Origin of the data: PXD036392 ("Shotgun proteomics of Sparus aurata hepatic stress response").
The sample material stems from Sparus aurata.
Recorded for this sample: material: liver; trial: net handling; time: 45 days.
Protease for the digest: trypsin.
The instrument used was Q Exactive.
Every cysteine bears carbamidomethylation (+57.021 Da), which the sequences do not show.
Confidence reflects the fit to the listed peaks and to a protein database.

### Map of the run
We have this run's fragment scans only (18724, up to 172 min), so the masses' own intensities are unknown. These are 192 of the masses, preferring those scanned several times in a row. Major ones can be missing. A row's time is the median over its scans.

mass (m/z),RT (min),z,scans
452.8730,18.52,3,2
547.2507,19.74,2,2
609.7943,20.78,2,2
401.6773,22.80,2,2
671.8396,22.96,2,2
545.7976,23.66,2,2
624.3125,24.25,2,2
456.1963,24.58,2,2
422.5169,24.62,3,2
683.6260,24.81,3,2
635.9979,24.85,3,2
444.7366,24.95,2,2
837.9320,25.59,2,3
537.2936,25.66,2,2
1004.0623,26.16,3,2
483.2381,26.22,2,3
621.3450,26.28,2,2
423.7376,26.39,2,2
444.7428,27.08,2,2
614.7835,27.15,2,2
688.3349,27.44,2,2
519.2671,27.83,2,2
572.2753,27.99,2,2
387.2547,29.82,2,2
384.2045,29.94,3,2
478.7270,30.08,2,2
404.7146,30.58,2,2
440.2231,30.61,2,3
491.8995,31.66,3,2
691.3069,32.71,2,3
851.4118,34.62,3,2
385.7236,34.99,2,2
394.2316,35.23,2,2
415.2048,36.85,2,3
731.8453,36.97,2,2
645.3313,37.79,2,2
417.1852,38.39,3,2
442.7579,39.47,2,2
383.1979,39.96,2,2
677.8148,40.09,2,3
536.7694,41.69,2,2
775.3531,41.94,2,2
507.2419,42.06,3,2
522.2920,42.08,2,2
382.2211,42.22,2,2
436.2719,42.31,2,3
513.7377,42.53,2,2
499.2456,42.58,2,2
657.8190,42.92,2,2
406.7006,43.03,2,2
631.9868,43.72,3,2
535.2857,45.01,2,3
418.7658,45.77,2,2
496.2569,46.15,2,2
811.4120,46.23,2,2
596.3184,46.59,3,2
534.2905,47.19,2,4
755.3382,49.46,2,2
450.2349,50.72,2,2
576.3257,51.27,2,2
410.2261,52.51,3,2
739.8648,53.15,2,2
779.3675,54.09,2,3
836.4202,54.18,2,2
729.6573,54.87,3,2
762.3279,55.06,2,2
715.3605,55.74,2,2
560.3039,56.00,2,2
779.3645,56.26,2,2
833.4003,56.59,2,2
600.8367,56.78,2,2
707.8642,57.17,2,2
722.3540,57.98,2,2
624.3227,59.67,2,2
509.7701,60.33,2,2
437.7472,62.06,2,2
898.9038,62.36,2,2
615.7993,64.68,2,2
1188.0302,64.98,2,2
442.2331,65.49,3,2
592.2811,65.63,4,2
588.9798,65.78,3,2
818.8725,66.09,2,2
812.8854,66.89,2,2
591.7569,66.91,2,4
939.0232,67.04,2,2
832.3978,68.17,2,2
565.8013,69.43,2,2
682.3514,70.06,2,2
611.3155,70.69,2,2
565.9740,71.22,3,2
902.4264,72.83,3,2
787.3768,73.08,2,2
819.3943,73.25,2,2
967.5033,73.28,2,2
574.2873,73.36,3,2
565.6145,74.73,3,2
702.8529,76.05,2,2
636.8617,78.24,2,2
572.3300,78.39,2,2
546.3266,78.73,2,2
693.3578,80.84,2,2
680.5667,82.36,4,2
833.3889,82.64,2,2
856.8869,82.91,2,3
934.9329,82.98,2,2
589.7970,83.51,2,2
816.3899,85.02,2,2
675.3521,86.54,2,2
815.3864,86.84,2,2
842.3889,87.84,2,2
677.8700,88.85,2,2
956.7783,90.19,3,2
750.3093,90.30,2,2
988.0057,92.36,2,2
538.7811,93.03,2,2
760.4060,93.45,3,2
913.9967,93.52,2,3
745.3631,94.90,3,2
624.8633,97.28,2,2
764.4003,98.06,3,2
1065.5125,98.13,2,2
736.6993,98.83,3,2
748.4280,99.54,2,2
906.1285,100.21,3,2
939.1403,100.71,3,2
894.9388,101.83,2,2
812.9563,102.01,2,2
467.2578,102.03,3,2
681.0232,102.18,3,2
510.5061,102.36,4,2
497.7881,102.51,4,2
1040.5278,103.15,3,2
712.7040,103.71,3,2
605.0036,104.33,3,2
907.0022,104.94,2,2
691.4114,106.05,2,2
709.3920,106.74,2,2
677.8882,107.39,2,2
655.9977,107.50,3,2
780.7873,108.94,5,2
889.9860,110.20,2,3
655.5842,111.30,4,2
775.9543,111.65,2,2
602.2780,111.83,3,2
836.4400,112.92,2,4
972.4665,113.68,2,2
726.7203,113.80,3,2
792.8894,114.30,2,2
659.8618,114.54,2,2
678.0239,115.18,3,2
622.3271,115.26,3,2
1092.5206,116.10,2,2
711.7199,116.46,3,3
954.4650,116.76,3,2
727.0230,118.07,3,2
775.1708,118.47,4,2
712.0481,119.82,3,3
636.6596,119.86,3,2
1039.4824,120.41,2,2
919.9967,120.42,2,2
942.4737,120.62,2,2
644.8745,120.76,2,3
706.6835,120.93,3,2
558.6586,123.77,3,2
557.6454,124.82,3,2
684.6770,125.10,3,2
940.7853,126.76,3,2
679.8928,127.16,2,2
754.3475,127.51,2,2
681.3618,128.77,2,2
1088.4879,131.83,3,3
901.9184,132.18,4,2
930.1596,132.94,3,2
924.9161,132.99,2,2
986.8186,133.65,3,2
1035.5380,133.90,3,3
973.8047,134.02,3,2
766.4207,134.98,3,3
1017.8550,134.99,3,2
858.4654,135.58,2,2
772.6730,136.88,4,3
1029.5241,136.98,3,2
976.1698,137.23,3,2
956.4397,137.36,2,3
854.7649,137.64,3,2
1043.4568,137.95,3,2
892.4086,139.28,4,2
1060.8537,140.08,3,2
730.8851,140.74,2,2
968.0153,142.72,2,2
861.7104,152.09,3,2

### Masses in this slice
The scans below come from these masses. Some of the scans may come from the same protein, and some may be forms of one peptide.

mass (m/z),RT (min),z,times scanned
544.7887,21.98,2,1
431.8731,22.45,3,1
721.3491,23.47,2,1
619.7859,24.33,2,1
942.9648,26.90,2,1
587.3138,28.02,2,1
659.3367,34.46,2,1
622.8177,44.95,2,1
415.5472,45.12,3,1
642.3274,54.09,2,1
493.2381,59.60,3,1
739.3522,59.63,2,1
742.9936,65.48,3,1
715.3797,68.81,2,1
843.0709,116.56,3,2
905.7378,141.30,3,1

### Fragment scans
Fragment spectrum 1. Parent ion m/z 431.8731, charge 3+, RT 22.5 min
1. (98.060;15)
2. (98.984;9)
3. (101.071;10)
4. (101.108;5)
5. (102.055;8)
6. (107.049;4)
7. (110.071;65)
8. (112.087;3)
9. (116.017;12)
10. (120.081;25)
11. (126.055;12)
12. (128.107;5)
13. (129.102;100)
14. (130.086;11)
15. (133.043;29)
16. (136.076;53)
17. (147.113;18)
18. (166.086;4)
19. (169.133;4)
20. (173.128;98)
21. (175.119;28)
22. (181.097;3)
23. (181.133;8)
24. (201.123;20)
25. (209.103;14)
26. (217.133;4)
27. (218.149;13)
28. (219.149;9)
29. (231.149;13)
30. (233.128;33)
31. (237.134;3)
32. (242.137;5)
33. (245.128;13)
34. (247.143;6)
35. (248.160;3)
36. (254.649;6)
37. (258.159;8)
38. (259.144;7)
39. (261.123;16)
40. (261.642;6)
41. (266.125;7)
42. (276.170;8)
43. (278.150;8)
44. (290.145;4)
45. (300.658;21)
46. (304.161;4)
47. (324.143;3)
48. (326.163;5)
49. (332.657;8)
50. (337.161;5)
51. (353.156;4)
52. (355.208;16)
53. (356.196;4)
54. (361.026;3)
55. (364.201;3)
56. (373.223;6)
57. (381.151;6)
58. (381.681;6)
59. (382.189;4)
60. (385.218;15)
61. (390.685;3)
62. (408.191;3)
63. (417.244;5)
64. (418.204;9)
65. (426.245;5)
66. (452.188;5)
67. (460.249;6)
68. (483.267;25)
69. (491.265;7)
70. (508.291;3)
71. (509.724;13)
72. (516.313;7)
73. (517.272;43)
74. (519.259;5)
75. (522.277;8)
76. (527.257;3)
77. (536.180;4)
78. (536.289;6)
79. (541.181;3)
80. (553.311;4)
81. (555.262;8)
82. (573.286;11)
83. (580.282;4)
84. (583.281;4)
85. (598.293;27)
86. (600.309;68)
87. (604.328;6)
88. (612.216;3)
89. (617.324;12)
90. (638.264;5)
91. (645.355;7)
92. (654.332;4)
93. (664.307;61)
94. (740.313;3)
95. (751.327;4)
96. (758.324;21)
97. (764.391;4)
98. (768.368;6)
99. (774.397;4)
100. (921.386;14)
Peak labels:
ion	m/z
y_1 +K	147.113
y_2 +A	218.149
y_3 +H	355.208
y_4 +A	426.245
y_5 +G	483.267
y_5++	242.137
y_6 +D	598.293
y_7 +C	758.324
y_8 +Y	921.386
y_9++ +P	509.724
b_2 +KF	276.170
b_3 +P	373.223
b_4 +Y	536.289
y_1-H2O	129.102
y_1-NH3	130.086
y_2-NH3	201.123
y_6-H2O	580.282
y_7-H2O	740.313
y_8-H2O++	452.188
b_2-H2O	258.159
b_2-NH3	259.144
b_3-NH3	356.196
b_4-NH3	519.259
a_1	101.108
a_4	508.291
GAH internal	266.125
GAHA internal	337.161
DGAH internal	381.151
FPY internal	408.191
PYCD internal	536.180
immonium H	110.071
immonium F	120.081
immonium C(cam)	133.043
immonium Y	136.076
Putative peptide: KFPYCDGAHAK 99%
Protein: Zgc:110843 (CISD1, A0A671YGE4)

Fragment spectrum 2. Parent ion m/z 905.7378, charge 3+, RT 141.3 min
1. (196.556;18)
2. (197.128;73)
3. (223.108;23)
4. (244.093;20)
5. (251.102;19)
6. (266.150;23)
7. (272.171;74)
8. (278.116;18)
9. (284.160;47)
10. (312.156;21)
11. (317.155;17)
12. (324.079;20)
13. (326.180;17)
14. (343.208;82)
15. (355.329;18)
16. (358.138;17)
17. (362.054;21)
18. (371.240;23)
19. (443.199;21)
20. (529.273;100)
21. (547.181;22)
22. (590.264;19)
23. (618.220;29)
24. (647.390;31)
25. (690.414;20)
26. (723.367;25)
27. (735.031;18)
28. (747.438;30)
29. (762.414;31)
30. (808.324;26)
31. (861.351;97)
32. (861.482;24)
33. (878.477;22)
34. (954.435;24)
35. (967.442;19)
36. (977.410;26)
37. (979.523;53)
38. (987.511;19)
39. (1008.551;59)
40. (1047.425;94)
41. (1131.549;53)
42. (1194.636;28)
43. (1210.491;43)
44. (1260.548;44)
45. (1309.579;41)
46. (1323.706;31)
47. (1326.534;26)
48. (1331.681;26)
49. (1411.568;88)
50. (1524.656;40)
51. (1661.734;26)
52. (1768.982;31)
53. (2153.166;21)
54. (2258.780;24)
Peak labels:
ion	m/z
y_3 +PAR	343.208
y_5 +GE	529.273
y_8 +GCD	861.351
y_9 +W	1047.425
y_10 +Y	1210.491
y_12 +SN	1411.568
y_13 +L	1524.656
y_22++	1309.579
b_2 +PV	197.128
b_3 +S	284.160
y_3-NH3	326.180
b_3-H2O	266.150
SY-CO internal	223.108
SY internal	251.102
NY internal	278.116
Putative peptide: PVSYLFDMTHLSNYWGCDGEPAR 99%
Protein: Alanine--glyoxylate aminotransferase (AGXT, A0A671UVS9)

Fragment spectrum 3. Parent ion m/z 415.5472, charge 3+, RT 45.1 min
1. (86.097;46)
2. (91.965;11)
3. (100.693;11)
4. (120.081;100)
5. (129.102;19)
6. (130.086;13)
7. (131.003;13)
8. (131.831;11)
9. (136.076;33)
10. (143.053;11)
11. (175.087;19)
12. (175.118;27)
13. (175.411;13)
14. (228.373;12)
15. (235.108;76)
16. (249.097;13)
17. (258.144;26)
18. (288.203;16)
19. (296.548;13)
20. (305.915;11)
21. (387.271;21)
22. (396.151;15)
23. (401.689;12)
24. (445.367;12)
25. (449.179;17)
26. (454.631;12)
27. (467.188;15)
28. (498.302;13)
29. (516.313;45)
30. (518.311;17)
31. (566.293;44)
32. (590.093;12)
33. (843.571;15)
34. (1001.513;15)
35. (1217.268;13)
Peak labels:
ion	m/z
y_1 +R	175.118
y_2 +L	288.203
y_3 +V	387.271
y_4 +E	516.313
b_3 +EHE	396.151
b_4 +A	467.188
y_4-H2O	498.302
b_2-H2O	249.097
b_4-H2O	449.179
immonium L/I	86.097
immonium Y	136.076
Putative peptide: EHEAYVEVLR 99%
Protein: Dimethylarginine dimethylaminohydrolase 1 (DDAH1, A0A671Y2H0)

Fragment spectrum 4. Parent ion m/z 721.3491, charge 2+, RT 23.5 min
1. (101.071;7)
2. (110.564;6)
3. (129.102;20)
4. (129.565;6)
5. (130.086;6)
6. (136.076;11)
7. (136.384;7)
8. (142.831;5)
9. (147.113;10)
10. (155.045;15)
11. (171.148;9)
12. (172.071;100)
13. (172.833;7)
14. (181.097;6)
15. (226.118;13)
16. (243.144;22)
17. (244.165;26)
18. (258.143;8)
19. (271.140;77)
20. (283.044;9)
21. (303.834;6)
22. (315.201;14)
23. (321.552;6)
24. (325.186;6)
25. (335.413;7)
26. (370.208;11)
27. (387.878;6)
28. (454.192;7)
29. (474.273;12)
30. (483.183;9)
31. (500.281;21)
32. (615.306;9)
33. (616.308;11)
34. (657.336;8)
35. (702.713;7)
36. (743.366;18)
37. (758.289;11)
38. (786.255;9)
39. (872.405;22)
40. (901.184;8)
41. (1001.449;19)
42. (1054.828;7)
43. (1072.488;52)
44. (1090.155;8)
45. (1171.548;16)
Peak labels:
ion	m/z
y_1 +K	147.113
y_2 +P	244.165
y_3 +A	315.201
y_5 +GQ	500.281
y_6 +D	615.306
y_7 +Q	743.366
y_8 +E	872.405
y_9 +E	1001.449
y_10 +A	1072.488
y_11 +V	1171.548
b_2 +GN	172.071
b_3 +V	271.140
b_4 +V	370.208
y_1-H2O	129.102
y_1-NH3	130.086
b_2-NH3	155.045
a_3	243.144
immonium Q	101.071
Putative peptide: GNVVAEEQDGQAPK 99%
Protein: Ribosome production factor 2 homolog (RPF2, A0A671U0M9)

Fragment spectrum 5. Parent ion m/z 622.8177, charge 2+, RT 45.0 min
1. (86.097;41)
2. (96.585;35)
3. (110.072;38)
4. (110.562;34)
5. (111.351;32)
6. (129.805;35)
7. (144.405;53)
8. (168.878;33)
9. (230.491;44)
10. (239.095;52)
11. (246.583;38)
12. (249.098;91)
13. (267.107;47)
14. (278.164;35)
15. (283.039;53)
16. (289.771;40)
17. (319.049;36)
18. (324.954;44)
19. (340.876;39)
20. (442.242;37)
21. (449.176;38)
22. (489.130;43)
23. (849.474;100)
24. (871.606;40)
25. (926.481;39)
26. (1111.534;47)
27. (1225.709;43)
Peak labels:
ion	m/z
y_7	849.474
b_2 +EH	267.107
b_2-H2O	249.098
b_4-H2O	449.176
immonium L/I	86.097
immonium H	110.072
Putative peptide: EHEAYVEVLR 60%
Protein: Dimethylarginine dimethylaminohydrolase 1 (DDAH1, A0A671Y2H0), if the peptide is right

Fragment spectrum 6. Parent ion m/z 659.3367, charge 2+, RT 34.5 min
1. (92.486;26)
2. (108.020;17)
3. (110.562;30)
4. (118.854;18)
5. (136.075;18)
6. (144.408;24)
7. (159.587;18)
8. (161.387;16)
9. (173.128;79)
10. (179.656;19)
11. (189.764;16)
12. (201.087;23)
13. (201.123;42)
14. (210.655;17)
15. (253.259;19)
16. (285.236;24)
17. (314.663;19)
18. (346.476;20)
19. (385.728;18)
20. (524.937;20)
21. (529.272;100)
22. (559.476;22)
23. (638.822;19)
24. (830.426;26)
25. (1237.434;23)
Peak labels:
ion	m/z
y_4	529.272
y_7 +STI	830.426
b_2 +SI	201.123
a_2	173.128
Putative peptide: SIAESSTIPQER 90%
Protein: COMM domain-containing protein 5 (commd5, A0A671Y4J2)

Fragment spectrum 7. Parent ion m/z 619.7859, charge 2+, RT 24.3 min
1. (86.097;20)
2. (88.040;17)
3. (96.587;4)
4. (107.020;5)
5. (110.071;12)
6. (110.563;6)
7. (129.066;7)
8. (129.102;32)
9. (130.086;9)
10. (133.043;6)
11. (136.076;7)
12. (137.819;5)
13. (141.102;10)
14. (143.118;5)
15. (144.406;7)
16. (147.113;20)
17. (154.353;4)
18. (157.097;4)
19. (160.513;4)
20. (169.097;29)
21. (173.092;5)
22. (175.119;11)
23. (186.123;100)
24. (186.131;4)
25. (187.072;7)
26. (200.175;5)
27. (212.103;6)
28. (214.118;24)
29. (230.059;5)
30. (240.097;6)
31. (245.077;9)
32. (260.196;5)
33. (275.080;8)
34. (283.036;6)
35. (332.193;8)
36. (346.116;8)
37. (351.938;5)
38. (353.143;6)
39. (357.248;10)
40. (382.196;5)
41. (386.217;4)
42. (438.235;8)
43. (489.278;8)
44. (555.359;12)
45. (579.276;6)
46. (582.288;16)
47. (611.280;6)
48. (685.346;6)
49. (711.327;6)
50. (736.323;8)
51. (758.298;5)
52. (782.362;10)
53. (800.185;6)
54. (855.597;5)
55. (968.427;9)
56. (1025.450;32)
Peak labels:
ion	m/z
y_1 +K	147.113
y_4 +GSF	438.235
y_6 +GS	582.288
y_7 +E	711.327
y_8 +A	782.362
y_10 +GE	968.427
y_11 +G	1025.450
b_2 +NV	214.118
y_1-H2O	129.102
y_1-NH3	130.086
a_2	186.123
parent-NH3++	611.280
Putative peptide: NVGGEAEGSGSFK 99%
Protein: Nuclear pore complex protein Nup50 (NUP50, A0A671WIP0)

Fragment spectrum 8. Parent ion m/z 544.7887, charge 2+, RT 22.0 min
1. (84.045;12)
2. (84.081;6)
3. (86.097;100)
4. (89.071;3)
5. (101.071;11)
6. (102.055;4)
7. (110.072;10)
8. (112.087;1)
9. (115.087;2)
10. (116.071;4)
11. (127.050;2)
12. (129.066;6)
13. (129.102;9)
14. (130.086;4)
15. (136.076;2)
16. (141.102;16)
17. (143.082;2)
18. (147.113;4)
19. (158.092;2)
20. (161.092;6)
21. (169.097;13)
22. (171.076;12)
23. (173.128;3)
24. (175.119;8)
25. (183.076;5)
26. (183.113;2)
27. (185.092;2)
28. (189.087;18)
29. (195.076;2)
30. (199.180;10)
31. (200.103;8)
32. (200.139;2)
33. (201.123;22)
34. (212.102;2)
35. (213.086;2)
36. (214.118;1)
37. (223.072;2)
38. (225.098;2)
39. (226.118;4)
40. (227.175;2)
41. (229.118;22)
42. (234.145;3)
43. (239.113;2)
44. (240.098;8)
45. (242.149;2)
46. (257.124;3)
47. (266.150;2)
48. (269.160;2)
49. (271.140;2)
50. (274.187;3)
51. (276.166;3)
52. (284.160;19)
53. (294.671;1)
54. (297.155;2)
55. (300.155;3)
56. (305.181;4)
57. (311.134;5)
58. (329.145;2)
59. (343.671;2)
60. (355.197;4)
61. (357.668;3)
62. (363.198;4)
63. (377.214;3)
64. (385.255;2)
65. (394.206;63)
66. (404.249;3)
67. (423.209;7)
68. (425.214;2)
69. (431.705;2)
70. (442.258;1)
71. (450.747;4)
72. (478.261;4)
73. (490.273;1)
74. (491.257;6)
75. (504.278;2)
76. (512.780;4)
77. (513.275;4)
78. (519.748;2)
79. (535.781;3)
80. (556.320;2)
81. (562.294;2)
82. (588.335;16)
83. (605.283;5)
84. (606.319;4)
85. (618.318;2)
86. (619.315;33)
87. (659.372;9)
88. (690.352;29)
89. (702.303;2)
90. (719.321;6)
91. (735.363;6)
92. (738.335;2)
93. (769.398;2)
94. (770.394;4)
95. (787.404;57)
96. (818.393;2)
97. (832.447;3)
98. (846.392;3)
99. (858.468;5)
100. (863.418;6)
Peak labels:
ion	m/z
y_1 +R	175.119
y_2 +T	276.166
y_3 +S	363.198
y_4 +Q	491.257
y_5 +A	562.294
y_6 +G	619.315
y_7 +A	690.352
y_8 +P	787.404
y_8++	394.206
y_9++ +L	450.747
b_2 +TS	189.087
y_1-NH3	158.092
y_8-H2O	769.398
b_2-H2O	171.076
b_3-H2O	284.160
a_2	161.092
parent-H2O++	535.781
AG internal	129.066
PA-CO internal	141.102
PA internal	169.097
SL-CO internal	173.128
SL-H2O internal	183.113
AQ internal	200.103
SL internal	201.123
PAG internal	226.118
GAQ internal	257.124
PAGA internal	297.155
PAGAQ internal	425.214
immonium Q-NH3	84.045
immonium L/I	86.097
immonium Q	101.071
immonium R-NH3	112.087
Putative peptide: TSLPAGAQSTR 99%
Protein: Basement membrane-specific heparan sulfate proteoglycan core protein-like (LOC115582735, A0A671WG67)

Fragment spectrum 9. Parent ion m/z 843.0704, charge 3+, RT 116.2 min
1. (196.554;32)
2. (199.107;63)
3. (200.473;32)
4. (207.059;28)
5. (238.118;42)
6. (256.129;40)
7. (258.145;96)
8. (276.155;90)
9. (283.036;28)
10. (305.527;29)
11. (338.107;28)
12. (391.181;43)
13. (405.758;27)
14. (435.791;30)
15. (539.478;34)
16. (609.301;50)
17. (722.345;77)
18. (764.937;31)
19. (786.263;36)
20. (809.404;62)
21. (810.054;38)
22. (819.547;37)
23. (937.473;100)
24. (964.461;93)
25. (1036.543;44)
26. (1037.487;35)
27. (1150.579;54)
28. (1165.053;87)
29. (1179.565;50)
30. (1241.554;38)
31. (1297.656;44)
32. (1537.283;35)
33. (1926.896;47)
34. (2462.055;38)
Peak labels:
ion	m/z
y_2 +EK	276.155
y_3 +D	391.181
y_16	1926.896
y_17++ +F	1037.487
y_20++ +PGT	1165.053
b_2 +TP	199.107
y_2-H2O	258.145
PGT-H2O internal	238.118
PGT internal	256.129
Putative peptide: TPPGTFPLTDFIGREQTYDDEK 60%
Protein: Phytanoyl-CoA dioxygenase domain-containing protein 1 (PHYHD1, A0A671W6S3), if the peptide is right

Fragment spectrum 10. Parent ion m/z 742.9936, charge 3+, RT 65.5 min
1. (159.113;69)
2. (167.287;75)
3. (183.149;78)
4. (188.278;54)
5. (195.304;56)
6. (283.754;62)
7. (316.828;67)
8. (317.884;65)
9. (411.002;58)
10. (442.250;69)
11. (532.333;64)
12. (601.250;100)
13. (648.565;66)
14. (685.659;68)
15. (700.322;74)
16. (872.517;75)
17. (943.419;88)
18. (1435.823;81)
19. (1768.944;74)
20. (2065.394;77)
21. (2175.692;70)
Peak labels:
ion	m/z
y_4	601.250
y_5 +V	700.322
y_7 +GW	943.419
a_2	159.113
Putative peptide: SVPINPDQTCGDGWVCEHR 60%
Protein: Alpha-amylase (LOC115571918, A0A671YDE8), if the peptide is right

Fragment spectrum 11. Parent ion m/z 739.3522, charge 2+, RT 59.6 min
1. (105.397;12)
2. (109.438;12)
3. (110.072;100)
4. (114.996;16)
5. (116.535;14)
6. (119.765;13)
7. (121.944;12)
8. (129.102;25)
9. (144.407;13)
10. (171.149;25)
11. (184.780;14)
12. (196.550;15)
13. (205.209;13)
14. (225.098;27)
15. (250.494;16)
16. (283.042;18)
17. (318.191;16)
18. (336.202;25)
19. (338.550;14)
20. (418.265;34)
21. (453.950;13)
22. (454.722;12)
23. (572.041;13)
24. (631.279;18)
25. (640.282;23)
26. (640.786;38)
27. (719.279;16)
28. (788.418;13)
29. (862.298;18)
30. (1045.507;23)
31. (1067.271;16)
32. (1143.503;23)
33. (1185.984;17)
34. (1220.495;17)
Peak labels:
ion	m/z
y_4	418.265
y_11++	640.282
b_3 +VVH	336.202
y_1-H2O	129.102
y_11-H2O++	631.279
b_3-H2O	318.191
a_2	171.149
immonium H	110.072
Putative peptide: VVHSFDMEDIGTK 90%
Protein: Zgc:110843 (CISD1, A0A671YGE4)

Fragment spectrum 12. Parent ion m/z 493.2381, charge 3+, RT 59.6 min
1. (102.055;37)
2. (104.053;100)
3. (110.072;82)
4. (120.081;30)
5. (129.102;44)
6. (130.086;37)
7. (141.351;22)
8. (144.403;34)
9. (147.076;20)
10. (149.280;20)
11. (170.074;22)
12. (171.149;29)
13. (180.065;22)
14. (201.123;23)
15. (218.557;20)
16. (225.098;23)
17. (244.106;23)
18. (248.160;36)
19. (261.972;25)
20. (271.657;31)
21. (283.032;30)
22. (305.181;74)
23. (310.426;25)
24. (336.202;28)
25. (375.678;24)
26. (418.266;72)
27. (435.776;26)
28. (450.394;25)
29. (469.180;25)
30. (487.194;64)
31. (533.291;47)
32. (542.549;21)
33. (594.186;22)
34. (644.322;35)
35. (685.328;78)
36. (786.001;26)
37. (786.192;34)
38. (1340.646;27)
Peak labels:
ion	m/z
y_2 +TK	248.160
y_3 +G	305.181
y_4 +I	418.266
y_5 +D	533.291
b_3 +VVH	336.202
b_6 +SFD	685.328
y_1-H2O	129.102
y_1-NH3	130.086
y_4-NH3++	201.123
y_6-H2O	644.322
a_2	171.149
HS internal	225.098
HSFD internal	487.194
immonium E	102.055
immonium M	104.053
immonium H	110.072
immonium F	120.081
Putative peptide: VVHSFDMEDIGTK 99%
Protein: Zgc:110843 (CISD1, A0A671YGE4)

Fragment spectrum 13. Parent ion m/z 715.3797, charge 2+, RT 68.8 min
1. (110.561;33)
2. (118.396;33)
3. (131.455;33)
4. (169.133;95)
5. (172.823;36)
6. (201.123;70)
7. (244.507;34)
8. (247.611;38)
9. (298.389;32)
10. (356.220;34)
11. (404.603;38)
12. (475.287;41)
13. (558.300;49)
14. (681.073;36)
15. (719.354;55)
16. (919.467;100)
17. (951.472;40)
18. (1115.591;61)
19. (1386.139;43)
Peak labels:
ion	m/z
y_4	475.287
y_6 +ED	719.354
y_8 +SL	919.467
y_10 +PV	1115.591
y_10++	558.300
b_2 +IS	201.123
Putative peptide: ISNPVSLEDSQLK 90%
Protein: Ig-like domain-containing protein (A0A671W098)

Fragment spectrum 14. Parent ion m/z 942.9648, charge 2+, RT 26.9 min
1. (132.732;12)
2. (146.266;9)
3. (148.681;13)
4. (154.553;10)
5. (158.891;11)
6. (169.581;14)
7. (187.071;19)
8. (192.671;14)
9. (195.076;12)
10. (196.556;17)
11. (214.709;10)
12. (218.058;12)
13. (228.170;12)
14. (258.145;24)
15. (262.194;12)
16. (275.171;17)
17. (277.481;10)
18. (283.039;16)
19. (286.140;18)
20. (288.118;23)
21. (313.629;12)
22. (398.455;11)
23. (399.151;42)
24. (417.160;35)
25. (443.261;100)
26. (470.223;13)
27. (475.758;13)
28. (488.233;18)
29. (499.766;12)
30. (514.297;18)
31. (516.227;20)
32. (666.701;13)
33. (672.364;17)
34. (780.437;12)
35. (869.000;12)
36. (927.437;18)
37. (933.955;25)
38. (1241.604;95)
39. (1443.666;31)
Peak labels:
ion	m/z
y_2 +QK	275.171
y_4 +PA	443.261
y_5 +A	514.297
y_7 +SA	672.364
y_12	1241.604
b_3 +ETG	288.118
b_4 +E	417.160
b_5 +V	516.227
y_2-NH3	258.145
b_4-H2O	399.151
a_5	488.233
parent-H2O++	933.955
GE internal	187.071
VK internal	228.170
GEV internal	286.140
KPED internal	470.223
Putative peptide: ETGEVKPEDEVSAAPAQK 90%
Protein: Coatomer subunit beta (COPB1, A0A671UWT9)

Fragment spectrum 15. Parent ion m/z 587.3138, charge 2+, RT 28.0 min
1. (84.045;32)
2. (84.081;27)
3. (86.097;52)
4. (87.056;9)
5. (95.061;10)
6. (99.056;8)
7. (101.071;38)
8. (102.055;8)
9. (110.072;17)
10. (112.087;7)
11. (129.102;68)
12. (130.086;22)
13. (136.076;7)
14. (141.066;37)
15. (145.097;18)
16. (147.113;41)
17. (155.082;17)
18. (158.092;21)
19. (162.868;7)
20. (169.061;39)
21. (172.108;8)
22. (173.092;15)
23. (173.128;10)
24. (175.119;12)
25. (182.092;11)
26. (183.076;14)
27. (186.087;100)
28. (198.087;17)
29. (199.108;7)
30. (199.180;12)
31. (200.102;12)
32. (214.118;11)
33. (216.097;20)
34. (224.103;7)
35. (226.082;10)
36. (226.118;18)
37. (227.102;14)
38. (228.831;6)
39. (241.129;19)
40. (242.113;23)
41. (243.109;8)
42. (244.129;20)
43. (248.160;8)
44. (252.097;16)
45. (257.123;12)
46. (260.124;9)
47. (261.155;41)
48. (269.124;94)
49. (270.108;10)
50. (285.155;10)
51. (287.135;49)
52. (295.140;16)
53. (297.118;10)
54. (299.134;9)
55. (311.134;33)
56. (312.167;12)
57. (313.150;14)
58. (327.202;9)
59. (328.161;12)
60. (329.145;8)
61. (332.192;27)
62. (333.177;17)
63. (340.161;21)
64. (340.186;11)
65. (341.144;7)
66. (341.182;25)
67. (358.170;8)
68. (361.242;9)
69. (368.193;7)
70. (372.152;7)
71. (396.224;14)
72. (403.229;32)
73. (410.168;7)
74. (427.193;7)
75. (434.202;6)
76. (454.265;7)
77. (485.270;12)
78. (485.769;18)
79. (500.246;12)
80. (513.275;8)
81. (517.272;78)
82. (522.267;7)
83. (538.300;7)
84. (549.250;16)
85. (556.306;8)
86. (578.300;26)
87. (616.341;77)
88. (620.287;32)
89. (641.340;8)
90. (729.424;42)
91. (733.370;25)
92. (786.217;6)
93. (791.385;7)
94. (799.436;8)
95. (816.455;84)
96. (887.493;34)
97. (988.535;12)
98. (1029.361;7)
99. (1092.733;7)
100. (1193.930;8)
Peak labels:
ion	m/z
y_1 +K	147.113
y_2 +N	261.155
y_3 +A	332.192
y_4 +A	403.229
y_5 +N	517.272
y_6 +V	616.341
y_7 +L	729.424
y_8 +S	816.455
y_9 +A	887.493
y_10 +T	988.535
b_2 +AN	186.087
b_3 +T	287.135
b_4 +A	358.170
y_1-H2O	129.102
y_1-NH3	130.086
y_2-NH3	244.129
y_5-NH3	500.246
y_8-NH3	799.436
y_10-H2O++	485.769
b_2-NH3	169.061
b_3-H2O	269.124
b_3-NH3	270.108
b_4-H2O	340.161
b_4-NH3	341.144
b_5-H2O	427.193
a_2	158.092
TA-CO internal	145.097
TA-H2O internal	155.082
TA internal	173.092
NT-H2O internal	198.087
VN internal	214.118
NT internal	216.097
TAS-H2O internal	242.113
NAA internal	257.123
TAS internal	260.124
VNA internal	285.155
LVN internal	327.202
immonium K-NH3	84.081
immonium L/I	86.097
immonium N	87.056
Putative peptide: ANTASLVNAANK 99%
Protein: Thyroxine-binding globulin (LOC115581111, A0A671VW10)

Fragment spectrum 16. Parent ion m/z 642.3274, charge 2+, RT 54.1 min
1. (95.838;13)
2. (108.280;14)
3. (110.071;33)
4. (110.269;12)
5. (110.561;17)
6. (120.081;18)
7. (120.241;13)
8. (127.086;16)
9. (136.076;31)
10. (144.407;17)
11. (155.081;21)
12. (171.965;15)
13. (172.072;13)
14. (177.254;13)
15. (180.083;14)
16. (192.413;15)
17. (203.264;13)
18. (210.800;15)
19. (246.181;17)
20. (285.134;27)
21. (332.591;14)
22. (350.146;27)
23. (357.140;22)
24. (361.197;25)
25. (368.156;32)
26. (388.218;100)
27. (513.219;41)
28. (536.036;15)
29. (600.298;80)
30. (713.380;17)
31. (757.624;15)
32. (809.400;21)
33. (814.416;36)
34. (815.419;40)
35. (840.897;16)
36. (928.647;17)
Peak labels:
ion	m/z
y_4	388.218
y_6 +PD	600.298
y_7 +I	713.380
b_2 +PG	155.081
b_4 +SD	357.140
a_2	127.086
Putative peptide: PGSDTIIPDPSGK 90%
Protein: thioredoxin-dependent peroxiredoxin (PRDX4, A0A671TQ81)

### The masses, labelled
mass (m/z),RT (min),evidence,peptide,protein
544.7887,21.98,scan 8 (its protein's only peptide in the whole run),TSLPAGAQSTR,Basement membrane-specific heparan sulfate proteoglycan core protein-like (A0A671WG67) (rests on one peptide)
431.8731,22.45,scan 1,KFPYCDGAHAK,CISD1
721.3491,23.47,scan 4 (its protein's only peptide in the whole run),GNVVAEEQDGQAPK,RPF2 (rests on one peptide)
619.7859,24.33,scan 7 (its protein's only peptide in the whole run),NVGGEAEGSGSFK,NUP50 (rests on one peptide)
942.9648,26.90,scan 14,ETGEVKPEDEVSAAPAQK,COPB1
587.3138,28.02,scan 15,ANTASLVNAANK,Thyroxine-binding globulin (A0A671VW10)
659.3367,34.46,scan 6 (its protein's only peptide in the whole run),SIAESSTIPQER,commd5 (rests on one peptide)
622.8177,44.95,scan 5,EHEAYVEVLR (uncertain),"DDAH1, if the peptide is right"
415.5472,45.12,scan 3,EHEAYVEVLR,DDAH1
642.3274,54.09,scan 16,PGSDTIIPDPSGK,PRDX4
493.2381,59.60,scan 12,VVHSFDMEDIGTK,CISD1
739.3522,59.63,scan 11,VVHSFDMEDIGTK,CISD1
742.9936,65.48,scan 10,SVPINPDQTCGDGWVCEHR (uncertain),"Alpha-amylase (A0A671YDE8), if the peptide is right"
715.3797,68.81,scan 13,ISNPVSLEDSQLK,Ig-like domain-containing protein (A0A671W098)
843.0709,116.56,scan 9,TPPGTFPLTDFIGREQTYDDEK (uncertain),"PHYHD1, if the peptide is right"
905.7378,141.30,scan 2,PVSYLFDMTHLSNYWGCDGEPAR,AGXT

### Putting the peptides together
- Scans 1, 11 and 12: 2 peptides of Zgc:110843 (CISD1, A0A671YGE4). These scans cover residues 65-77 and 88-98 of its 117 residues.